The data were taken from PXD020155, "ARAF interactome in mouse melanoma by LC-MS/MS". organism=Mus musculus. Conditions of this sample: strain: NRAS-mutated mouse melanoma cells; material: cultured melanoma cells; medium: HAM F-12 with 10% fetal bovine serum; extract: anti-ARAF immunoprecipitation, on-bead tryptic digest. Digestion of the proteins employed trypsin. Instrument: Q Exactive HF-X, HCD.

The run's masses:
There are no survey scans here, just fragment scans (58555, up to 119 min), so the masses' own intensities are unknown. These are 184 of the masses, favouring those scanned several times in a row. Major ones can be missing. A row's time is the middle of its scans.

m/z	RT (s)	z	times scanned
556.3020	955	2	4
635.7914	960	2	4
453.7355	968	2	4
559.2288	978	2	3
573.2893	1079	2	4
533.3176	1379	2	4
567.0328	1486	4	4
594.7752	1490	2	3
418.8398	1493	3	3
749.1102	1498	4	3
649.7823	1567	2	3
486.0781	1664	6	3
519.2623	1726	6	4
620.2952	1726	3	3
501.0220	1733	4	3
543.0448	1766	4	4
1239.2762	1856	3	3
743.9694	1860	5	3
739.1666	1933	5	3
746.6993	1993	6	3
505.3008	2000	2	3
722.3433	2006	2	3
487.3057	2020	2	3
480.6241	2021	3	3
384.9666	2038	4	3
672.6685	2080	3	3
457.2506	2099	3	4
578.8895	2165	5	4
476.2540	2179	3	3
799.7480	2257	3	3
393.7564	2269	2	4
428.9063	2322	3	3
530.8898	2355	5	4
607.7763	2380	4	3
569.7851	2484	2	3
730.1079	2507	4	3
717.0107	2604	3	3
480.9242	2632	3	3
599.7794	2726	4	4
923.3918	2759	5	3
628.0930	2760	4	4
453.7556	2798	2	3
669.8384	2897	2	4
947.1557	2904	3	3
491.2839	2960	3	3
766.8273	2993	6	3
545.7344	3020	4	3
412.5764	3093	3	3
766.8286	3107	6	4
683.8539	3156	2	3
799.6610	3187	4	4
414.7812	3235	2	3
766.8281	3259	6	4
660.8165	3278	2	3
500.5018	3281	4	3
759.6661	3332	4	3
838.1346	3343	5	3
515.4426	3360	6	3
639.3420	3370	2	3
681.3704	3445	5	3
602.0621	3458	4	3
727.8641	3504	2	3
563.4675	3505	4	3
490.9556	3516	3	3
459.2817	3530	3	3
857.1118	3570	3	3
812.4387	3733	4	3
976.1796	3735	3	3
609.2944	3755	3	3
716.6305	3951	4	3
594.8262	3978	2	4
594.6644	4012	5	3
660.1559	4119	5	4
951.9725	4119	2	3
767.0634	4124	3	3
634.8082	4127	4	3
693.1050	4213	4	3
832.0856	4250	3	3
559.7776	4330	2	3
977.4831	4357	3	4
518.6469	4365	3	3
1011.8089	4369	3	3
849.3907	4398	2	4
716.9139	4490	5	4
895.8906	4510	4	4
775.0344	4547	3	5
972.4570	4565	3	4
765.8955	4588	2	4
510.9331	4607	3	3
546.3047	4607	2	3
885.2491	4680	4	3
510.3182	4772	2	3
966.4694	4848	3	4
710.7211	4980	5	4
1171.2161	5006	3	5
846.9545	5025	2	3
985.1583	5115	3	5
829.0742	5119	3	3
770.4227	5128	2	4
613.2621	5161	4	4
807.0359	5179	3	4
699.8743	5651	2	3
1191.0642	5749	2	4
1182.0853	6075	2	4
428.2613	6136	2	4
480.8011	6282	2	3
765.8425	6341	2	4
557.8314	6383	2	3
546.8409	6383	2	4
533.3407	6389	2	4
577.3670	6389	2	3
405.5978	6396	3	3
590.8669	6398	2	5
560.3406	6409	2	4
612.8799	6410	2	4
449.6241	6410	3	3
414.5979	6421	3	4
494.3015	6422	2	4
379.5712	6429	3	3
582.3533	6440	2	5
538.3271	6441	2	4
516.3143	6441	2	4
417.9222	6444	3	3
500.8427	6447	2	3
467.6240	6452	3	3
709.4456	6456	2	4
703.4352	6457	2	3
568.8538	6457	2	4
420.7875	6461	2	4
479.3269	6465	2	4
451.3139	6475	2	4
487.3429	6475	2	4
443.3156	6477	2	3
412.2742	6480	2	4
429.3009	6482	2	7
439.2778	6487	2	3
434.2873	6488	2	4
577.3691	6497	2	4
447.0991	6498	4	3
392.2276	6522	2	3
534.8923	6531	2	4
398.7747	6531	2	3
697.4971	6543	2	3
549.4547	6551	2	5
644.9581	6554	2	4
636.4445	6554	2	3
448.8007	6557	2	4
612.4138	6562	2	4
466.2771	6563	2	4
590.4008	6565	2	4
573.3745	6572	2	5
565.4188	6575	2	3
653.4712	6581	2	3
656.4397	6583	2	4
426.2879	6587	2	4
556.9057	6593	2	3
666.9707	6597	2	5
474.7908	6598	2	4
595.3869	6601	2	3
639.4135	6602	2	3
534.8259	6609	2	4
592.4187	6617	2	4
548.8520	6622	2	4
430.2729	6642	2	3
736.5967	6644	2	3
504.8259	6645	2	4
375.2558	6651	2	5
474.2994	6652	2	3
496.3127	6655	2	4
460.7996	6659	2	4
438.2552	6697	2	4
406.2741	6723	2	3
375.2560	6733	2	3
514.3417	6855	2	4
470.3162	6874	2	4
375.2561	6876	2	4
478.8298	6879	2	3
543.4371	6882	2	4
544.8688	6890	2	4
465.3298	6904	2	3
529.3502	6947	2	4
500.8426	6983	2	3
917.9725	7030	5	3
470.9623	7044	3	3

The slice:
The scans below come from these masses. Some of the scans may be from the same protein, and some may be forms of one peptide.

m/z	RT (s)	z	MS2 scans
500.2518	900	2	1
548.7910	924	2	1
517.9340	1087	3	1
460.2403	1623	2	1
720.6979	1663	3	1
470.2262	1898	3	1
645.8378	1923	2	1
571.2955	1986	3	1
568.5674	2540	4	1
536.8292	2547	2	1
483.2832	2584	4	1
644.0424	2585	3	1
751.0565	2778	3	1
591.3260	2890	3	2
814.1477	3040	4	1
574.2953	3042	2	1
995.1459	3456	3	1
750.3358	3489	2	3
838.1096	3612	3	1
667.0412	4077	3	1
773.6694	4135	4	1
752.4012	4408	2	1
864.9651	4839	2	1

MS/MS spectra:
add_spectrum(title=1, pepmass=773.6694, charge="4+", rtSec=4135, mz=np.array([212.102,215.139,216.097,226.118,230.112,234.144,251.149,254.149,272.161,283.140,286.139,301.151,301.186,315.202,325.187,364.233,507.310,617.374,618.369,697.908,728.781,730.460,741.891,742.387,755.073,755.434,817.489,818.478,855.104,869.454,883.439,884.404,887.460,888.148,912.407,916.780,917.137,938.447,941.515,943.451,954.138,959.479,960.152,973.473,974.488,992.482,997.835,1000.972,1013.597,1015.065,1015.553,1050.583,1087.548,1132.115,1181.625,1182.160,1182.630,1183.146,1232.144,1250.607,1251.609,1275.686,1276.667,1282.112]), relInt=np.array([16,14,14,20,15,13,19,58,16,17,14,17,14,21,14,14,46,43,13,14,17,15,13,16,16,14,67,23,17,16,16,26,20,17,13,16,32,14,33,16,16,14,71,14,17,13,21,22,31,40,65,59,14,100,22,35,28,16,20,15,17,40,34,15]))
Hits:
1. LSAAAQSTVYAFSARPLTGGEPVSLGSLRGK | 0.90
Source protein: Glutathione peroxidase 1 (Gpx1, P11352)
Assignments:
int SAA-H2O 212.102
int LT 215.139
int QS 216.097
int SAA 230.112
b3-H2O 254.149
b3 272.161
int SAAA 301.151
b4-H2O 325.187
y10^2+ 507.310
y6 617.374
y7 730.460
y22^3+ 755.073
y8 817.489
b10-H2O 974.488
y20^2+ 1015.065
y21^2+ 1050.583
y22^2+ 1132.115
y25^2+ 1275.686

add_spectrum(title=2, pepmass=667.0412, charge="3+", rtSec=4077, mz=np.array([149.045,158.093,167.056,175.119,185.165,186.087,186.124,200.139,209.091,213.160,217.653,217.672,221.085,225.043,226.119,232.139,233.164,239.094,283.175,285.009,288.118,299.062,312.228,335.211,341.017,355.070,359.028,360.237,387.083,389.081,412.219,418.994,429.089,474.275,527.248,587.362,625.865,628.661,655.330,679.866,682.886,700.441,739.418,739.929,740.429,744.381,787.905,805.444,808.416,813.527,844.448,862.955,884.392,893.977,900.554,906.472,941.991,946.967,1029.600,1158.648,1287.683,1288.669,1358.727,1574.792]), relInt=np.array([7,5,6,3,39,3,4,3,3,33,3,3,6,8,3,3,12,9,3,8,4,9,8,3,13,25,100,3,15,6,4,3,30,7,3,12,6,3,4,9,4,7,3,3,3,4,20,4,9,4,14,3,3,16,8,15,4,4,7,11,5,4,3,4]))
Hits:
1. VIVLSEAEEESLILNKGR | 0.99
Source protein: Nuclear pore complex protein Nup88 (Nup88, Q8CEC0)
Assignments:
y1-NH3 158.093
y1 175.119
a2 185.165
b2 213.160
y2 232.139
int SEA 288.118
b3 312.228
y3 360.237
y4 474.275
y5 587.362
y12^2+ 679.866
y6 700.441
y13^2+ 744.381
y14^2+ 787.905
y7 813.527
y15^2+ 844.448
y16^2+ 893.977
y8 900.554
y17-NH3^2+ 941.991
y9 1029.600
y10 1158.648
y11 1287.683
y12 1358.727
y14 1574.792

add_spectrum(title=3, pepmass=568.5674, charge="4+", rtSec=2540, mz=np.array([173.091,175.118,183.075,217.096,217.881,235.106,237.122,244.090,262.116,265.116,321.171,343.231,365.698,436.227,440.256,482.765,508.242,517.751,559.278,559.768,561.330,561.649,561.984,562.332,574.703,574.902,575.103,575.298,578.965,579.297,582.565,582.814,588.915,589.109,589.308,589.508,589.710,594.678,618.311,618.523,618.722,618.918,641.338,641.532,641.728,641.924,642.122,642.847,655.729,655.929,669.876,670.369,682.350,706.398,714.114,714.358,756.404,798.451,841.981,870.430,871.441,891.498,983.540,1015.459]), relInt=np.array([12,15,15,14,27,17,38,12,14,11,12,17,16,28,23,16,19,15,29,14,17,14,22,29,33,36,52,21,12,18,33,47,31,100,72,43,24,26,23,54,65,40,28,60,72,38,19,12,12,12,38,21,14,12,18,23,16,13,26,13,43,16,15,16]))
Hits:
1. FNEVVSALKDGKPEVNRQIK | 0.90
Source protein: Unconventional myosin-VI (Myo6, Q64331)
Assignments:
b2 262.116
y15^3+ 561.649
y15^3+ M+1 561.984
b5 589.308
y16^3+ 594.678
y12^2+ 706.398
y14^2+ 798.451
y15^2+ 841.981
y16^2+ 891.498
y8 983.540

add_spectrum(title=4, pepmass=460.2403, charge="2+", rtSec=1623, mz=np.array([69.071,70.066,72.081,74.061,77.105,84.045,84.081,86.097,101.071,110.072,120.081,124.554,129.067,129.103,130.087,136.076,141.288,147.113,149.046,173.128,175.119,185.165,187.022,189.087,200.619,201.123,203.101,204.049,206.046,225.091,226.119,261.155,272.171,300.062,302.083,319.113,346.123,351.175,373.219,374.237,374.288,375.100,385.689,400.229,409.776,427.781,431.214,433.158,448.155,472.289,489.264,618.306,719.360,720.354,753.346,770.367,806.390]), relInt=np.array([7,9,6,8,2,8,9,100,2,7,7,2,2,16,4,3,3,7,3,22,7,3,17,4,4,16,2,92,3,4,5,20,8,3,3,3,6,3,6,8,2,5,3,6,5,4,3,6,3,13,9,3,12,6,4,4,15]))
Hits:
1. ISTEDINK | 0.99
Source protein: Cyclin-dependent kinase 16 (Cdk16, Q04735)
Assignments:
immonium T 74.061
immonium E-H2O 84.045
immonium K-NH3 84.081
immonium L/I 86.097
y1-H2O 129.103
y1-NH3 130.087
y1 147.113
a2 173.128
int ST 189.087
b2 201.123
y2 261.155
int TED 346.123
y6-H2O^2+ 351.175
y3 374.237
b4 431.214
int STED 433.158
y4 489.264
y5 618.306
y6 719.360
y7 806.390

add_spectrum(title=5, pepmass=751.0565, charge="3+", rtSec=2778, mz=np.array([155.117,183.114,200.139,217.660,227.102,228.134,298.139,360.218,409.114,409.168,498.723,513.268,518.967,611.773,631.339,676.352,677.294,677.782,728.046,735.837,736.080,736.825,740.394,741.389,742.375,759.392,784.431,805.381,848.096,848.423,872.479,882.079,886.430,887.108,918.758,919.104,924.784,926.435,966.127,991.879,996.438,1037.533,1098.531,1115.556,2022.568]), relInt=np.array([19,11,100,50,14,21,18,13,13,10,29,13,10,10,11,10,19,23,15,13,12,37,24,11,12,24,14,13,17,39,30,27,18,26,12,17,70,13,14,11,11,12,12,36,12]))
Hits:
1. VQKSPAEPEAVNEIQQNELK | 0.90
Source protein: Phosphatidylinositide phosphatase SAC2 (Inpp5f, Q8CDA1)
Assignments:
a2 200.139
b2 228.134
int PAE 298.139
y5 631.339
b7 740.394
y6-H2O 741.389
y6-NH3 742.375
y6 759.392
y7 872.479
b10 1037.533
y9-NH3 1098.531
y9 1115.556

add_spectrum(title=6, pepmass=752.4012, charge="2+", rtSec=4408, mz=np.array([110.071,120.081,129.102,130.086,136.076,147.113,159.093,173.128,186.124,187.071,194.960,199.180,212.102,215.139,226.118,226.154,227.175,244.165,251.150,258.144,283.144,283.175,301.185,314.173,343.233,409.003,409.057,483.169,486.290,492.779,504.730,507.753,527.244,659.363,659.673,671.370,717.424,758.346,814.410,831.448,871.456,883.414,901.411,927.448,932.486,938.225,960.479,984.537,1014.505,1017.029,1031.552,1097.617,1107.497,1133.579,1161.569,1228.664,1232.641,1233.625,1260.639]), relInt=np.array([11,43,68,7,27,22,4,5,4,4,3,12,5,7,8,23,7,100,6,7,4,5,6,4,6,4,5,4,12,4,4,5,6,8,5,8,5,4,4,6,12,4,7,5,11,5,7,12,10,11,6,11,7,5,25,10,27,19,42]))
Hits:
1. ADVSAWRDLFVPK | 0.99
Source protein: ATP-dependent RNA helicase DDX24 (Ddx24, Q9ESV0)
Assignments:
immonium F 120.081
y1-H2O 129.102
y1-NH3 130.086
y1 147.113
immonium W 159.093
b2 187.071
y2-H2O 226.154
y2 244.165
a3 258.144
y3 343.233
b9^2+ 507.753
y11^2+ 659.363
b8 901.411
b9 1014.505
a10 1133.579
b10 1161.569
a11 1232.641
b11 1260.639

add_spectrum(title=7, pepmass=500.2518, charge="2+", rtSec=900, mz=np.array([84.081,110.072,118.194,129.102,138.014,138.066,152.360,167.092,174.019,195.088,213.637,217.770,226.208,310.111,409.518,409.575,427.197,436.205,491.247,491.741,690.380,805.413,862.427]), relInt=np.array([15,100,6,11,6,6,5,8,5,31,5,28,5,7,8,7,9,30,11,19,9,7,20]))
Hits:
1. HGDSVRNSK | 0.99
Source protein: Keratin, type II cytoskeletal 1 (KRT1, P04264, Homo sapiens) (or a close relative), a common contaminant
Assignments:
immonium K-NH3 84.081
immonium H 110.072
y1-H2O 129.102
a2 167.092
b2 195.088
b3 310.111
b8^2+ 427.197
parent-H2O^2+ 491.247
parent-NH3^2+ 491.741
y6 690.380
y7 805.413
y8 862.427

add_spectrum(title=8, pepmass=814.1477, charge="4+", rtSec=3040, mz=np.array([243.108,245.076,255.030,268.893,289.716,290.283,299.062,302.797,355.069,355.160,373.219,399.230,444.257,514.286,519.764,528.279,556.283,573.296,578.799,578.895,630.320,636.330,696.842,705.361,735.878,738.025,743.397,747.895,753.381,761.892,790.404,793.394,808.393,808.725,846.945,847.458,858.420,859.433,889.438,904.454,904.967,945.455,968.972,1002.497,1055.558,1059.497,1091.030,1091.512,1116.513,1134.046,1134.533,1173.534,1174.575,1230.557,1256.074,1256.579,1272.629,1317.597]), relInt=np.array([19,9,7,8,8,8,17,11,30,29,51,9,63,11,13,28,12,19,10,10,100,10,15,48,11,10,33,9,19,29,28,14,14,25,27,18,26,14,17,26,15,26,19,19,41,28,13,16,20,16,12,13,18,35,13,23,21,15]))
Hits:
1. GGRGIDKTNGVPEQIGLDESGGGGGSDLGEAPTR | 0.99
Source protein: Cyclin-dependent kinase 16 (Cdk16, Q04735)
Assignments:
int DE 245.076
int PEQ 355.160
y3 373.219
y4 444.257
b11-NH3^2+ 519.764
b11^2+ 528.279
b6 556.283
y5 573.296
y6 630.320
b14-NH3^2+ 696.842
b14^2+ 705.361
y7 743.397
b15-NH3^2+ 753.381
b15^2+ 761.892
b16^2+ 790.404
b17^2+ 846.945
y8 858.420
b18^2+ 904.454
y9 945.455
b19^2+ 968.972
y10 1002.497
b11 1055.558
y11 1059.497
y23-NH3^2+ 1091.512
y12 1116.513
y13 1173.534
y14 1230.557
b27^2+ 1256.074
b27^2+ M+1 1256.579
y15 1317.597

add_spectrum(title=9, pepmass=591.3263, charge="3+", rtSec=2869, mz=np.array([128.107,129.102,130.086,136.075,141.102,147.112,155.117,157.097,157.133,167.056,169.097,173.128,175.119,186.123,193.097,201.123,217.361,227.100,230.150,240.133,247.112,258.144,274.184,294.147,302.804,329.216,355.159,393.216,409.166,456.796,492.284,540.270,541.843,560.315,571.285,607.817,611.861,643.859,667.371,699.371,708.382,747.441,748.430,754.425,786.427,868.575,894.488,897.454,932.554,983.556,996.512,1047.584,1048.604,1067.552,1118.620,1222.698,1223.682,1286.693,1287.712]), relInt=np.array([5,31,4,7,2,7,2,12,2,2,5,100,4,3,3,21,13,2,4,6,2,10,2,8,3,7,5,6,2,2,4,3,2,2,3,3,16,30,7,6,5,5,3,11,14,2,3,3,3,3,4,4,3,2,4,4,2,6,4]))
Hits:
1. TVGVEPAADGKGVVVVM[+15.9949]K | 0.99
Source protein: Large ribosomal subunit protein eL28 (Rpl28, P41105)
Assignments:
y1-H2O 129.102
y1-NH3 130.086
int PA-CO 141.102
y1 147.112
int VG 157.097
int PA 169.097
a2 173.128
int GK 186.123
b2 201.123
int EP 227.100
a3 230.150
b3-H2O 240.133
int VM[+15.9949] 247.112
b3 258.144
y2 294.147
y3-CH4SO 329.216
int PAAD 355.159
y3 393.216
y4 492.284
y13-CH4SO^2+ 611.861
y13^2+ 643.859
y14-H2O^2+ 699.371
y14^2+ 708.382
y7 747.441
y16-CH4SO^2+ 754.425
y16^2+ 786.427
y9 932.554
y10 1047.584
y11 1118.620

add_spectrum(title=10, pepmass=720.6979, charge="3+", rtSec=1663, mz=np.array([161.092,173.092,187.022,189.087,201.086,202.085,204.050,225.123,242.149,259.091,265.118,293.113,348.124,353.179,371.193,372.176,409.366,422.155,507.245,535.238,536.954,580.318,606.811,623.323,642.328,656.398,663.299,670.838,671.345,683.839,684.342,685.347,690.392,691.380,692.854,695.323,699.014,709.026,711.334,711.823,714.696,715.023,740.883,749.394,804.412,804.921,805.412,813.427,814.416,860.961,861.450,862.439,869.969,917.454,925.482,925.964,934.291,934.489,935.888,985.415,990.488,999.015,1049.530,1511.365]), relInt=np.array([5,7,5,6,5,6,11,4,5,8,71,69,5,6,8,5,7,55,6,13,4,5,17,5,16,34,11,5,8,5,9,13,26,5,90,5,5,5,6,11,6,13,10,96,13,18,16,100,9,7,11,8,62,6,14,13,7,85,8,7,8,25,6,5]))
Against scan 7, the neutral mass is about 1160.58 Da heavier. Recurring here: scan 7's y6, y7 and y8.
Hits:
1. YEELQITAGRHGDSVRNSK | 0.99
Source protein: Keratin, type II cytoskeletal 1 (KRT1, P04264, Homo sapiens) (or a close relative), a common contaminant
Assignments:
int TA 173.092
int LQ 242.149
int EE 259.091
a2 265.118
b2 293.113
int ELQ-H2O 353.179
int ELQ 371.193
int EEL 372.176
b3 422.155
a4 507.245
b4 535.238
y16^3+ 580.318
y11^2+ 606.811
y12^2+ 642.328
b5 663.299
y13-NH3^2+ 684.342
y6 690.392
y13^2+ 692.854
parent-H2O^3+ 714.696
parent-NH3^3+ 715.023
y14-NH3^2+ 740.883
y14^2+ 749.394
y15-H2O^2+ 804.412
y15-NH3^2+ 804.921
y7 805.412
y15^2+ 813.427
y16-H2O^2+ 860.961
y16-NH3^2+ 861.450
y8 862.439
y16^2+ 869.969
y17-H2O^2+ 925.482
y17-NH3^2+ 925.964
y17^2+ 934.489
y18-NH3^2+ 990.488
y18^2+ 999.015

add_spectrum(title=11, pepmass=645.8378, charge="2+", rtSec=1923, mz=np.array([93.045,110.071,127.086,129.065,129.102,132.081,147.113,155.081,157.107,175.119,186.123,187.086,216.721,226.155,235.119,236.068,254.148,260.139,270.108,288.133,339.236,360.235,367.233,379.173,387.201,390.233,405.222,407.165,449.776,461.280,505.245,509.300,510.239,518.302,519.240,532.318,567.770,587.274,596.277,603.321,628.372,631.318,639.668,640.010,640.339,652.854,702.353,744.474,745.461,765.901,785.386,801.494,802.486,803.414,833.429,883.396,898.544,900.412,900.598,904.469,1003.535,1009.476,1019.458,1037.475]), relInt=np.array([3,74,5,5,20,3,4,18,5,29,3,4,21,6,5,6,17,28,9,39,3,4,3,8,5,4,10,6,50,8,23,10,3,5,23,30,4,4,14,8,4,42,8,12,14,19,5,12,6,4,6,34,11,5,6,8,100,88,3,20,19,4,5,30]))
Hits:
1. TWVASNEIKDK | 0.90
Source protein: CCR4-NOT transcription complex subunit 3 (Cnot3, Q8K0V4)
Assignments:
y1-H2O 129.102
y1 147.113
a2 260.139
b2 288.133
b3 387.201
y3 390.233
y7 833.429
y8 904.469
y9 1003.535
Probable co-eluting peptide: RTFPEPGDHPGVLATGKR (3+), giving y1 175.119, y3 360.235, b3 405.222, y4 461.280, y5 532.318, b5 631.318, y7 744.474, b7 785.386, y8 801.494, y9 898.544, b8 900.412, b9 1037.475

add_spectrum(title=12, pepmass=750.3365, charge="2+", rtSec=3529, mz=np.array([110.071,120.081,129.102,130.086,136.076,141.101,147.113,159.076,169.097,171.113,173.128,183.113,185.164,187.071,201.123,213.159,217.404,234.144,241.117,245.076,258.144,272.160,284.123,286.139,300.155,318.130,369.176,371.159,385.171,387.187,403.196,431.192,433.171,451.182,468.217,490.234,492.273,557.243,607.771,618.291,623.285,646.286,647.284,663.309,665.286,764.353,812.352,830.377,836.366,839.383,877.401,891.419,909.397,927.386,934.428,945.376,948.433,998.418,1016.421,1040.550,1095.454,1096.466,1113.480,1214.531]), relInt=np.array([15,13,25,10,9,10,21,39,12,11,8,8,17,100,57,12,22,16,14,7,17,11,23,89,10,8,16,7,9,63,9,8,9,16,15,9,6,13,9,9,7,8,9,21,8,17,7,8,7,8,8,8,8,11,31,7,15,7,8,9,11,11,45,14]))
Hits:
1. DAPFSFSDPEPYK | 0.50
Source protein: Dynein axonemal heavy chain 17 (Dnah17, Q69Z23), if the peptide is right
Assignments:
immonium F 120.081
y1-H2O 129.102
y1-NH3 130.086
immonium Y 136.076
y1 147.113
a2 159.076
b2 187.071
b3 284.123
a4 403.196
b4 431.192
b6-H2O 647.284
b6 665.286

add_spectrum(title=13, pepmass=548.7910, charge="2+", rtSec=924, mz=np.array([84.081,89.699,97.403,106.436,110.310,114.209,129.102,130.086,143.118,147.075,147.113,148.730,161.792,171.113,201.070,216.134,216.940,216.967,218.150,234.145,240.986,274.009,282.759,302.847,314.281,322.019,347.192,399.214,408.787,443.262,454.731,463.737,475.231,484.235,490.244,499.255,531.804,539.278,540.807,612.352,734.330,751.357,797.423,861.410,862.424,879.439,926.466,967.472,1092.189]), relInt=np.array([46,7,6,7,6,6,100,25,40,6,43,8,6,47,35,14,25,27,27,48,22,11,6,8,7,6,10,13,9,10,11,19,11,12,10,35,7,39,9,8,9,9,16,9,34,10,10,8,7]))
Hits:
1. VAEGQHKEAK | 0.99
Source protein: Lon protease homolog 2, peroxisomal (Lonp2, Q9DBN5)
Assignments:
immonium K-NH3 84.081
y1-H2O 129.102
y1-NH3 130.086
a2 143.118
y1 147.113
b2 171.113
y2 218.150
y3 347.192
y7^2+ 399.214
y8-H2O^2+ 454.731
y8^2+ 463.737
y9-H2O^2+ 490.244
y9^2+ 499.255
y5 612.352
y7 797.423
b8-H2O 861.410
b8 879.439
y8 926.466

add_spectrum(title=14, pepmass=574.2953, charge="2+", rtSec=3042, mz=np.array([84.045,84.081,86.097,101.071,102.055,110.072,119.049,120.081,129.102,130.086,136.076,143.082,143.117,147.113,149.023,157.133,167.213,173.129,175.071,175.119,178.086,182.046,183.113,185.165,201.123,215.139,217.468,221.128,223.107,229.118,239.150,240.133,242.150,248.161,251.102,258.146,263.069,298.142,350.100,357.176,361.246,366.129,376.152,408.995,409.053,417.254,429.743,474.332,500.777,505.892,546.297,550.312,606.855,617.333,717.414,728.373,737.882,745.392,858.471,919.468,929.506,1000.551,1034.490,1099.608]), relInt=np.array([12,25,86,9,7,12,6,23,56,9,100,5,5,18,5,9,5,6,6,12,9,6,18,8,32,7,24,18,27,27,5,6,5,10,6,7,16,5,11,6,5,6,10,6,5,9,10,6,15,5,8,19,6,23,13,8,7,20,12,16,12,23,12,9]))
Hits:
1. LDSDGADLLTK | 0.99
Source protein: Cyclin-dependent kinase 16 (Cdk16, Q04735)
Assignments:
immonium K-NH3 84.081
immonium L/I 86.097
y1-H2O 129.102
y1-NH3 130.086
y1 147.113
a2 201.123
b2 229.118
y2 248.161
b3-H2O 298.142
int GADL 357.176
y3 361.246
y4 474.332
y7 717.414
y9 919.468
y10 1034.490

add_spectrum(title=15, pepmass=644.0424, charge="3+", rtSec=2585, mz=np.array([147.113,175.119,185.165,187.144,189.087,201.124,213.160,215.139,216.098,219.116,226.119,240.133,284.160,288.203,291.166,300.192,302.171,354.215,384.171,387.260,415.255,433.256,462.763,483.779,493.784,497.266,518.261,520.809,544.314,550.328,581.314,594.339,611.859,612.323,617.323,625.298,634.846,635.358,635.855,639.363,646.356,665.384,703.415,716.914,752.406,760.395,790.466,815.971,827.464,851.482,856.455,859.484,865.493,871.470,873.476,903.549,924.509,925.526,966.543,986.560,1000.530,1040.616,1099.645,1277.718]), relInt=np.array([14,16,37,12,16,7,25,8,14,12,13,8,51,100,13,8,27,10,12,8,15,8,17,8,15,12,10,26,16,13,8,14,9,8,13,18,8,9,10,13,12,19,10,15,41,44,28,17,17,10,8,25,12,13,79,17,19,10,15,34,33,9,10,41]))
Hits:
1. VLSPQKPTITLSAYQRK | 0.99
Source protein: Nuclear pore complex protein Nup88 (Nup88, Q8CEC0)
Assignments:
y1 147.113
a2 185.165
b2 213.160
b3 300.192
int PQK 354.215
y7^2+ 433.256
y8^2+ 483.779
y14^3+ 544.314
y4 594.339
y11^2+ 639.363
y5 665.384
y12^2+ 703.415
y6 752.406
y14^2+ 815.971
b8 851.482
y15^2+ 859.484
y7 865.493
y8 966.543
y11 1277.718
Probable co-eluting peptide: TSLILNKDDIR (2+), giving y1 175.119, b2 189.087, y2 288.203, b3 302.171, b4 415.255, y4 518.261, y5 646.356, y6 760.395, y7 873.476, y8 986.560, b9 1000.530, y9 1099.645

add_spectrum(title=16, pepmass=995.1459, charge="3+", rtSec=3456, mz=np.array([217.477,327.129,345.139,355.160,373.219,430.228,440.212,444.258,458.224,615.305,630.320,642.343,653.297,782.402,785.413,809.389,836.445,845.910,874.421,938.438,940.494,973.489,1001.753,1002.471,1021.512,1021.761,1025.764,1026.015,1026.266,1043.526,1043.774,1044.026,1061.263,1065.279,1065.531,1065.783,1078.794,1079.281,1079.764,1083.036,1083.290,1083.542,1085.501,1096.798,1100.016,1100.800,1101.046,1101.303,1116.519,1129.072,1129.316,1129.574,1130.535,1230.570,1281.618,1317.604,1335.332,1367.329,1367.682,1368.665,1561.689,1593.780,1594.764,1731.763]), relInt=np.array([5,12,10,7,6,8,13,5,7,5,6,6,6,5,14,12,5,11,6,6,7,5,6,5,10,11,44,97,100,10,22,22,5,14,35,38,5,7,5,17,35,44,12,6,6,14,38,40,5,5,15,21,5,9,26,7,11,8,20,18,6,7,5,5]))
Compared with scan 8, the neutral mass is about 270.15 Da lighter. The peaks in common include scan 8's y3, y4, y6, y12, y14 and y15. Moved by the same mass: that scan's b11 to 785.413 (b8 here).
Hits:
1. GIDKTNGVPEQIGLDESGGGGGSDLGEAPTR | 0.90
Source protein: Cyclin-dependent kinase 16 (Cdk16, Q04735)
Assignments:
y3 373.219
y4 444.258
y6 630.320
b8 785.413
y29^3+ 938.438
y10 1002.471
y23^2+ 1100.016
y12 1116.519
y14 1230.570
y15 1317.604
y17 1561.689
y19 1731.763

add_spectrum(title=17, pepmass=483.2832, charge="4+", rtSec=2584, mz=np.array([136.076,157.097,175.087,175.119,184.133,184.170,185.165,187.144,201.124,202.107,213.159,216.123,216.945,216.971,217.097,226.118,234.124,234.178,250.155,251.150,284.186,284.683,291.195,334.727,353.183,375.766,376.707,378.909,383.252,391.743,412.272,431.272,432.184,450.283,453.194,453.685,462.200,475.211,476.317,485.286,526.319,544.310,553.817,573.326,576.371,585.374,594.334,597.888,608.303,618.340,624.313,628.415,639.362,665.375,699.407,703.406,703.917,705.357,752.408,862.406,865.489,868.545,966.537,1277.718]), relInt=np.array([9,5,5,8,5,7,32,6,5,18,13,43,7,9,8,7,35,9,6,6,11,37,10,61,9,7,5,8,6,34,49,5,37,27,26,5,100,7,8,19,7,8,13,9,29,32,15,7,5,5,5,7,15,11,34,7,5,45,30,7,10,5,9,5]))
The same neutral mass as scan 15, at another charge and at about the same time. Recurring here: scan 15's y5, y6, y7, y8, y11, y11^2+, y12^2+ and y14^3+.
Hits:
1. VLSPQKPTITLSAYQRK | 0.99
Source protein: Nuclear pore complex protein Nup88 (Nup88, Q8CEC0)
Assignments:
immonium Y 136.076
a2 185.165
b2 213.159
y6^2+ 376.707
y3 431.272
y14^3+ 544.310
y15^3+ 573.326
y4 594.334
y11^2+ 639.362
y5 665.375
y12^2+ 703.406
y6 752.408
y7 865.489
y8 966.537
y11 1277.718

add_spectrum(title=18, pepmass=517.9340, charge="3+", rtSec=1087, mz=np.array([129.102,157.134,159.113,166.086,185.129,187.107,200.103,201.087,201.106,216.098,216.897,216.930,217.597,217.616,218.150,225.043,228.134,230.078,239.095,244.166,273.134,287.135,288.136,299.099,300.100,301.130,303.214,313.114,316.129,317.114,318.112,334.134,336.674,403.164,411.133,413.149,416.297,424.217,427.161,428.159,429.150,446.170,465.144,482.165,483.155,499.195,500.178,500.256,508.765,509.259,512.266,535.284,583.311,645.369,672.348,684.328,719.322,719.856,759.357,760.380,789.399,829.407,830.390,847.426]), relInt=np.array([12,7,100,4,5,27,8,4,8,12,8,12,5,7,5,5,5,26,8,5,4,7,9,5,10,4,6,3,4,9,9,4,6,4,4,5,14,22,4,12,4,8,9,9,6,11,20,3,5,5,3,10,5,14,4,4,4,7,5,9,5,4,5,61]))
Hits:
1. LASDHKDIHSSVSR | 0.90
Source protein: E3 ubiquitin-protein ligase RMND5A (Rmnd5a, Q80YQ8) (or a close relative)
Assignments:
a2 157.134
b2 185.129
a3 244.166
y6^2+ 336.674
b9-H2O^2+ 500.256
b9^2+ 509.259
parent-NH3^3+ 512.266
y5 535.284
y10^2+ 583.311
y6 672.348
y12^2+ 684.328
y13^2+ 719.856

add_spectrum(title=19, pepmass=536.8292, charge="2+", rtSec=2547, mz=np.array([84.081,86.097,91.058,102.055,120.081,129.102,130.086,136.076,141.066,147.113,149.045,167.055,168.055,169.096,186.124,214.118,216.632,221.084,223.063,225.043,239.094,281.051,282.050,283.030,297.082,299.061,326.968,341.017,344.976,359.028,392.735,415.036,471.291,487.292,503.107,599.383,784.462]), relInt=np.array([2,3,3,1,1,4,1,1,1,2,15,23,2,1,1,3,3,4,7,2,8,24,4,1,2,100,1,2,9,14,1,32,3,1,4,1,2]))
Hits:
1. VNFLKPNLK | 0.90
Source protein: Phosphatidylinositide phosphatase SAC2 (Inpp5f, Q8CDA1)
Assignments:
immonium K-NH3 84.081
immonium L/I 86.097
immonium F 120.081
y1-H2O 129.102
y1-NH3 130.086
y1 147.113
a2 186.124
b2 214.118
y4 471.291
y8^2+ 487.292
y5 599.383

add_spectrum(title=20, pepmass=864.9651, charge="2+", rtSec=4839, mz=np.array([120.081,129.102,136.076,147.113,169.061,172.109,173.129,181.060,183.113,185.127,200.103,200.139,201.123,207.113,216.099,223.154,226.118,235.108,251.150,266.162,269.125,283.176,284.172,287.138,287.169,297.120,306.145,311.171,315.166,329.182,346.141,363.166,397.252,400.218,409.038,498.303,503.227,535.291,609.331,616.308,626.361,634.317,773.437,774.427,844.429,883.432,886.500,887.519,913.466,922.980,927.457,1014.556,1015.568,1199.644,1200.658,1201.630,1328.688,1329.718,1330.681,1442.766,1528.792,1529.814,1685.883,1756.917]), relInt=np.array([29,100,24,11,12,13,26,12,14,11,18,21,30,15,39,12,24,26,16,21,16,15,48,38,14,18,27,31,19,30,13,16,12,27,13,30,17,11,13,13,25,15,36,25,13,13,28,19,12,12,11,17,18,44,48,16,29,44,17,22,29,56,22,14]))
Hits:
1. NTLAAKDAIM[+15.9949]RMLHK | 0.55
2. NTLAAKDAIMRM[+15.9949]LHK | 0.40
Too few site-determining ions to place the modification firmly.
Source protein: Vigilin (4921511C20Rik, Q8BVT7)
Assignments for the leading candidate:
y1-H2O 129.102
y1 147.113
b2 216.099
y2-H2O 266.162
y2 284.172
b3-H2O 311.171
b3 329.182
y3 397.252
b4 400.218
y8 1015.568
b11 1201.630
y11 1329.718

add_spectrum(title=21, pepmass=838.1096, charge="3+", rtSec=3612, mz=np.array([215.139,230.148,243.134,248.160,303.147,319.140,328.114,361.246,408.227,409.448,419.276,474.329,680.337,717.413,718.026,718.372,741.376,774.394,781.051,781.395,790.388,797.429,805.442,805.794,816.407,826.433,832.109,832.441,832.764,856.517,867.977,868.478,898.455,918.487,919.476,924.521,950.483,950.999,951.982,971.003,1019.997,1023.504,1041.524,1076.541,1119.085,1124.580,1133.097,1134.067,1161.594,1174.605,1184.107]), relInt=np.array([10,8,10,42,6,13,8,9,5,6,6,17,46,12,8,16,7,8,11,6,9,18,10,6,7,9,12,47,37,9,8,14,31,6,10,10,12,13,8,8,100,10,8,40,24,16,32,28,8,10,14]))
Relative to scan 14, the neutral mass is about 1364.73 Da heavier. The peaks in common include that scan's y2, y3, y4, y7 and y9.
Hits:
1. YRAEALLSHAPRLDSDGADLLTK | 0.90
Source protein: Cyclin-dependent kinase 16 (Cdk16, Q04735)
Assignments:
int LT 215.139
y2-H2O 230.148
y2 248.160
b2-NH3 303.147
y3 361.246
y4 474.329
y7 717.413
b14^2+ 797.429
parent-H2O^3+ 832.109
y8 832.441
b16^2+ 898.455
y9 919.476
b19^2+ 1019.997
b20^2+ 1076.541
b21-NH3^2+ 1124.580
b22-H2O^2+ 1174.605

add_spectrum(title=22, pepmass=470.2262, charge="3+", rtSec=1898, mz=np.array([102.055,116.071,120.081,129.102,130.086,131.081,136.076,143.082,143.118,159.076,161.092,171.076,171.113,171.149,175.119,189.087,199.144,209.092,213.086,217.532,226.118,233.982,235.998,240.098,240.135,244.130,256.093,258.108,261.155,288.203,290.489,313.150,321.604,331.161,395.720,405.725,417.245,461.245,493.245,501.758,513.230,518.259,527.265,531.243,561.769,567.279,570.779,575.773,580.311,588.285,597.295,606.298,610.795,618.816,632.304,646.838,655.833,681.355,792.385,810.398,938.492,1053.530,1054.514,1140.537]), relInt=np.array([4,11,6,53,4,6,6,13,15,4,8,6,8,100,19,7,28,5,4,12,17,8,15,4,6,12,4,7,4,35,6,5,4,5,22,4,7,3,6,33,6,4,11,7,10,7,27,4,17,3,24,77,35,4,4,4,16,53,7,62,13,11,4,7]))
Hits:
1. STSMPDSGRPAFR | 0.90
Source protein: Cyclin-dependent kinase 16 (Cdk16, Q04735)
Assignments:
immonium F 120.081
a2 161.092
b2-H2O 171.076
y1 175.119
b2 189.087
b3-H2O 258.108
y7^2+ 395.720
y9-NH3^2+ 493.245
y9^2+ 501.758
y10^2+ 567.279
y11^2+ 610.795

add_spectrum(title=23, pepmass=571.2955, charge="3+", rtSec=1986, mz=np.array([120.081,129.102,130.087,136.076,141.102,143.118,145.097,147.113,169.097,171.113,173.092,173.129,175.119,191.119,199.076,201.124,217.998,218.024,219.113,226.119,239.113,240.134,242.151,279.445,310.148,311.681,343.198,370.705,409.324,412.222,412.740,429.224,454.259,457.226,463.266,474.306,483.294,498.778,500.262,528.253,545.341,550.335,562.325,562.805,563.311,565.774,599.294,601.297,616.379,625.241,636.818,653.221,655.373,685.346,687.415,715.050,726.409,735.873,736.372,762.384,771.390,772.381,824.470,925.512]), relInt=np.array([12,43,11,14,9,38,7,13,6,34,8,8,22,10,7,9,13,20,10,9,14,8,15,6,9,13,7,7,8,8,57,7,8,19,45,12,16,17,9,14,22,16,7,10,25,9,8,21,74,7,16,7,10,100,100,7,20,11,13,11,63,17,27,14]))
Hits:
1. AVATPAAAAAEEERQAR | 0.90
Source protein: Large neutral amino acids transporter small subunit 1 (Slc7a5, Q9Z127)
Assignments:
a2 143.118
b2 171.113
y1 175.119
int PAA 240.134
b3 242.151
b4 343.198
y11^2+ 601.297
y12^2+ 636.818
y13^2+ 685.346
y14^2+ 735.873
y14^2+ M+1 736.372
y15-H2O^2+ 762.384
y15^2+ 771.390

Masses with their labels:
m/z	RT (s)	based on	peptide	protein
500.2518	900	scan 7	HGDSVRNSK	KRT1 of Homo sapiens (or a close relative), a contaminant
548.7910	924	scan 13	VAEGQHKEAK	Lonp2
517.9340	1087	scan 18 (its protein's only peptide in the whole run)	LASDHKDIHSSVSR	Rmnd5a (or a close relative) (rests on one peptide)
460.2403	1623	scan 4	ISTEDINK	Cdk16
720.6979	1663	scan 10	YEELQITAGRHGDSVRNSK	KRT1 of Homo sapiens (or a close relative), a contaminant
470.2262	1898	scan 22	STSMPDSGRPAFR	Cdk16
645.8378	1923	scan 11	TWVASNEIKDK	Cnot3
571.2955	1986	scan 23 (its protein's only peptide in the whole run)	AVATPAAAAAEEERQAR	Slc7a5 (rests on one peptide)
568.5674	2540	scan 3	FNEVVSALKDGKPEVNRQIK	Myo6
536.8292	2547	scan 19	VNFLKPNLK	Inpp5f
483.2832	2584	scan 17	VLSPQKPTITLSAYQRK	Nup88
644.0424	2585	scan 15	VLSPQKPTITLSAYQRK	Nup88
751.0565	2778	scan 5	VQKSPAEPEAVNEIQQNELK	Inpp5f
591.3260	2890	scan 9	TVGVEPAADGKGVVVVM[+15.9949]K	Rpl28
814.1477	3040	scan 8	GGRGIDKTNGVPEQIGLDESGGGGGSDLGEAPTR	Cdk16
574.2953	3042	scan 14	LDSDGADLLTK	Cdk16
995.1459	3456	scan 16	GIDKTNGVPEQIGLDESGGGGGSDLGEAPTR	Cdk16
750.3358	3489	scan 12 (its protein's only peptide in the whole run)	DAPFSFSDPEPYK (only a guess)	Dnah17, if the peptide is right (rests on one peptide)
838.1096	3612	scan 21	YRAEALLSHAPRLDSDGADLLTK	Cdk16
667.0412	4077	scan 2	VIVLSEAEEESLILNKGR	Nup88
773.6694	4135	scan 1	LSAAAQSTVYAFSARPLTGGEPVSLGSLRGK	Gpx1
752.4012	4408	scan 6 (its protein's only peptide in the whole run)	ADVSAWRDLFVPK	Ddx24 (rests on one peptide)
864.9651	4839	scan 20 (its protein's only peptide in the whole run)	NTLAAKDAIM[+15.9949]RMLHK (site uncertain)	Vigilin (Q8BVT7) (rests on one peptide)

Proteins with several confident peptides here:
- Scans 2, 15 and 17: 2 peptides of Nuclear pore complex protein Nup88 (Nup88, Q8CEC0). These scans cover residues 213-230 and 708-724 of its 753 residues.
- Scans 4, 8, 14, 16, 21 and 22: 6 peptides of Cyclin-dependent kinase 16 (Cdk16, Q04735). These scans cover residues 17-50, 109-116, 403-425 and 478-490 of its 496 residues.
- Scans 5 and 19: 2 peptides of Phosphatidylinositide phosphatase SAC2 (Inpp5f, Q8CDA1). These scans cover residues 813-821 and 1100-1119 of its 1132 residues.
- Scans 7 and 10: 2 peptides of Keratin, type II cytoskeletal 1 (KRT1, P04264, Homo sapiens), a common contaminant. These scans cover residues 377-395 of its 644 residues.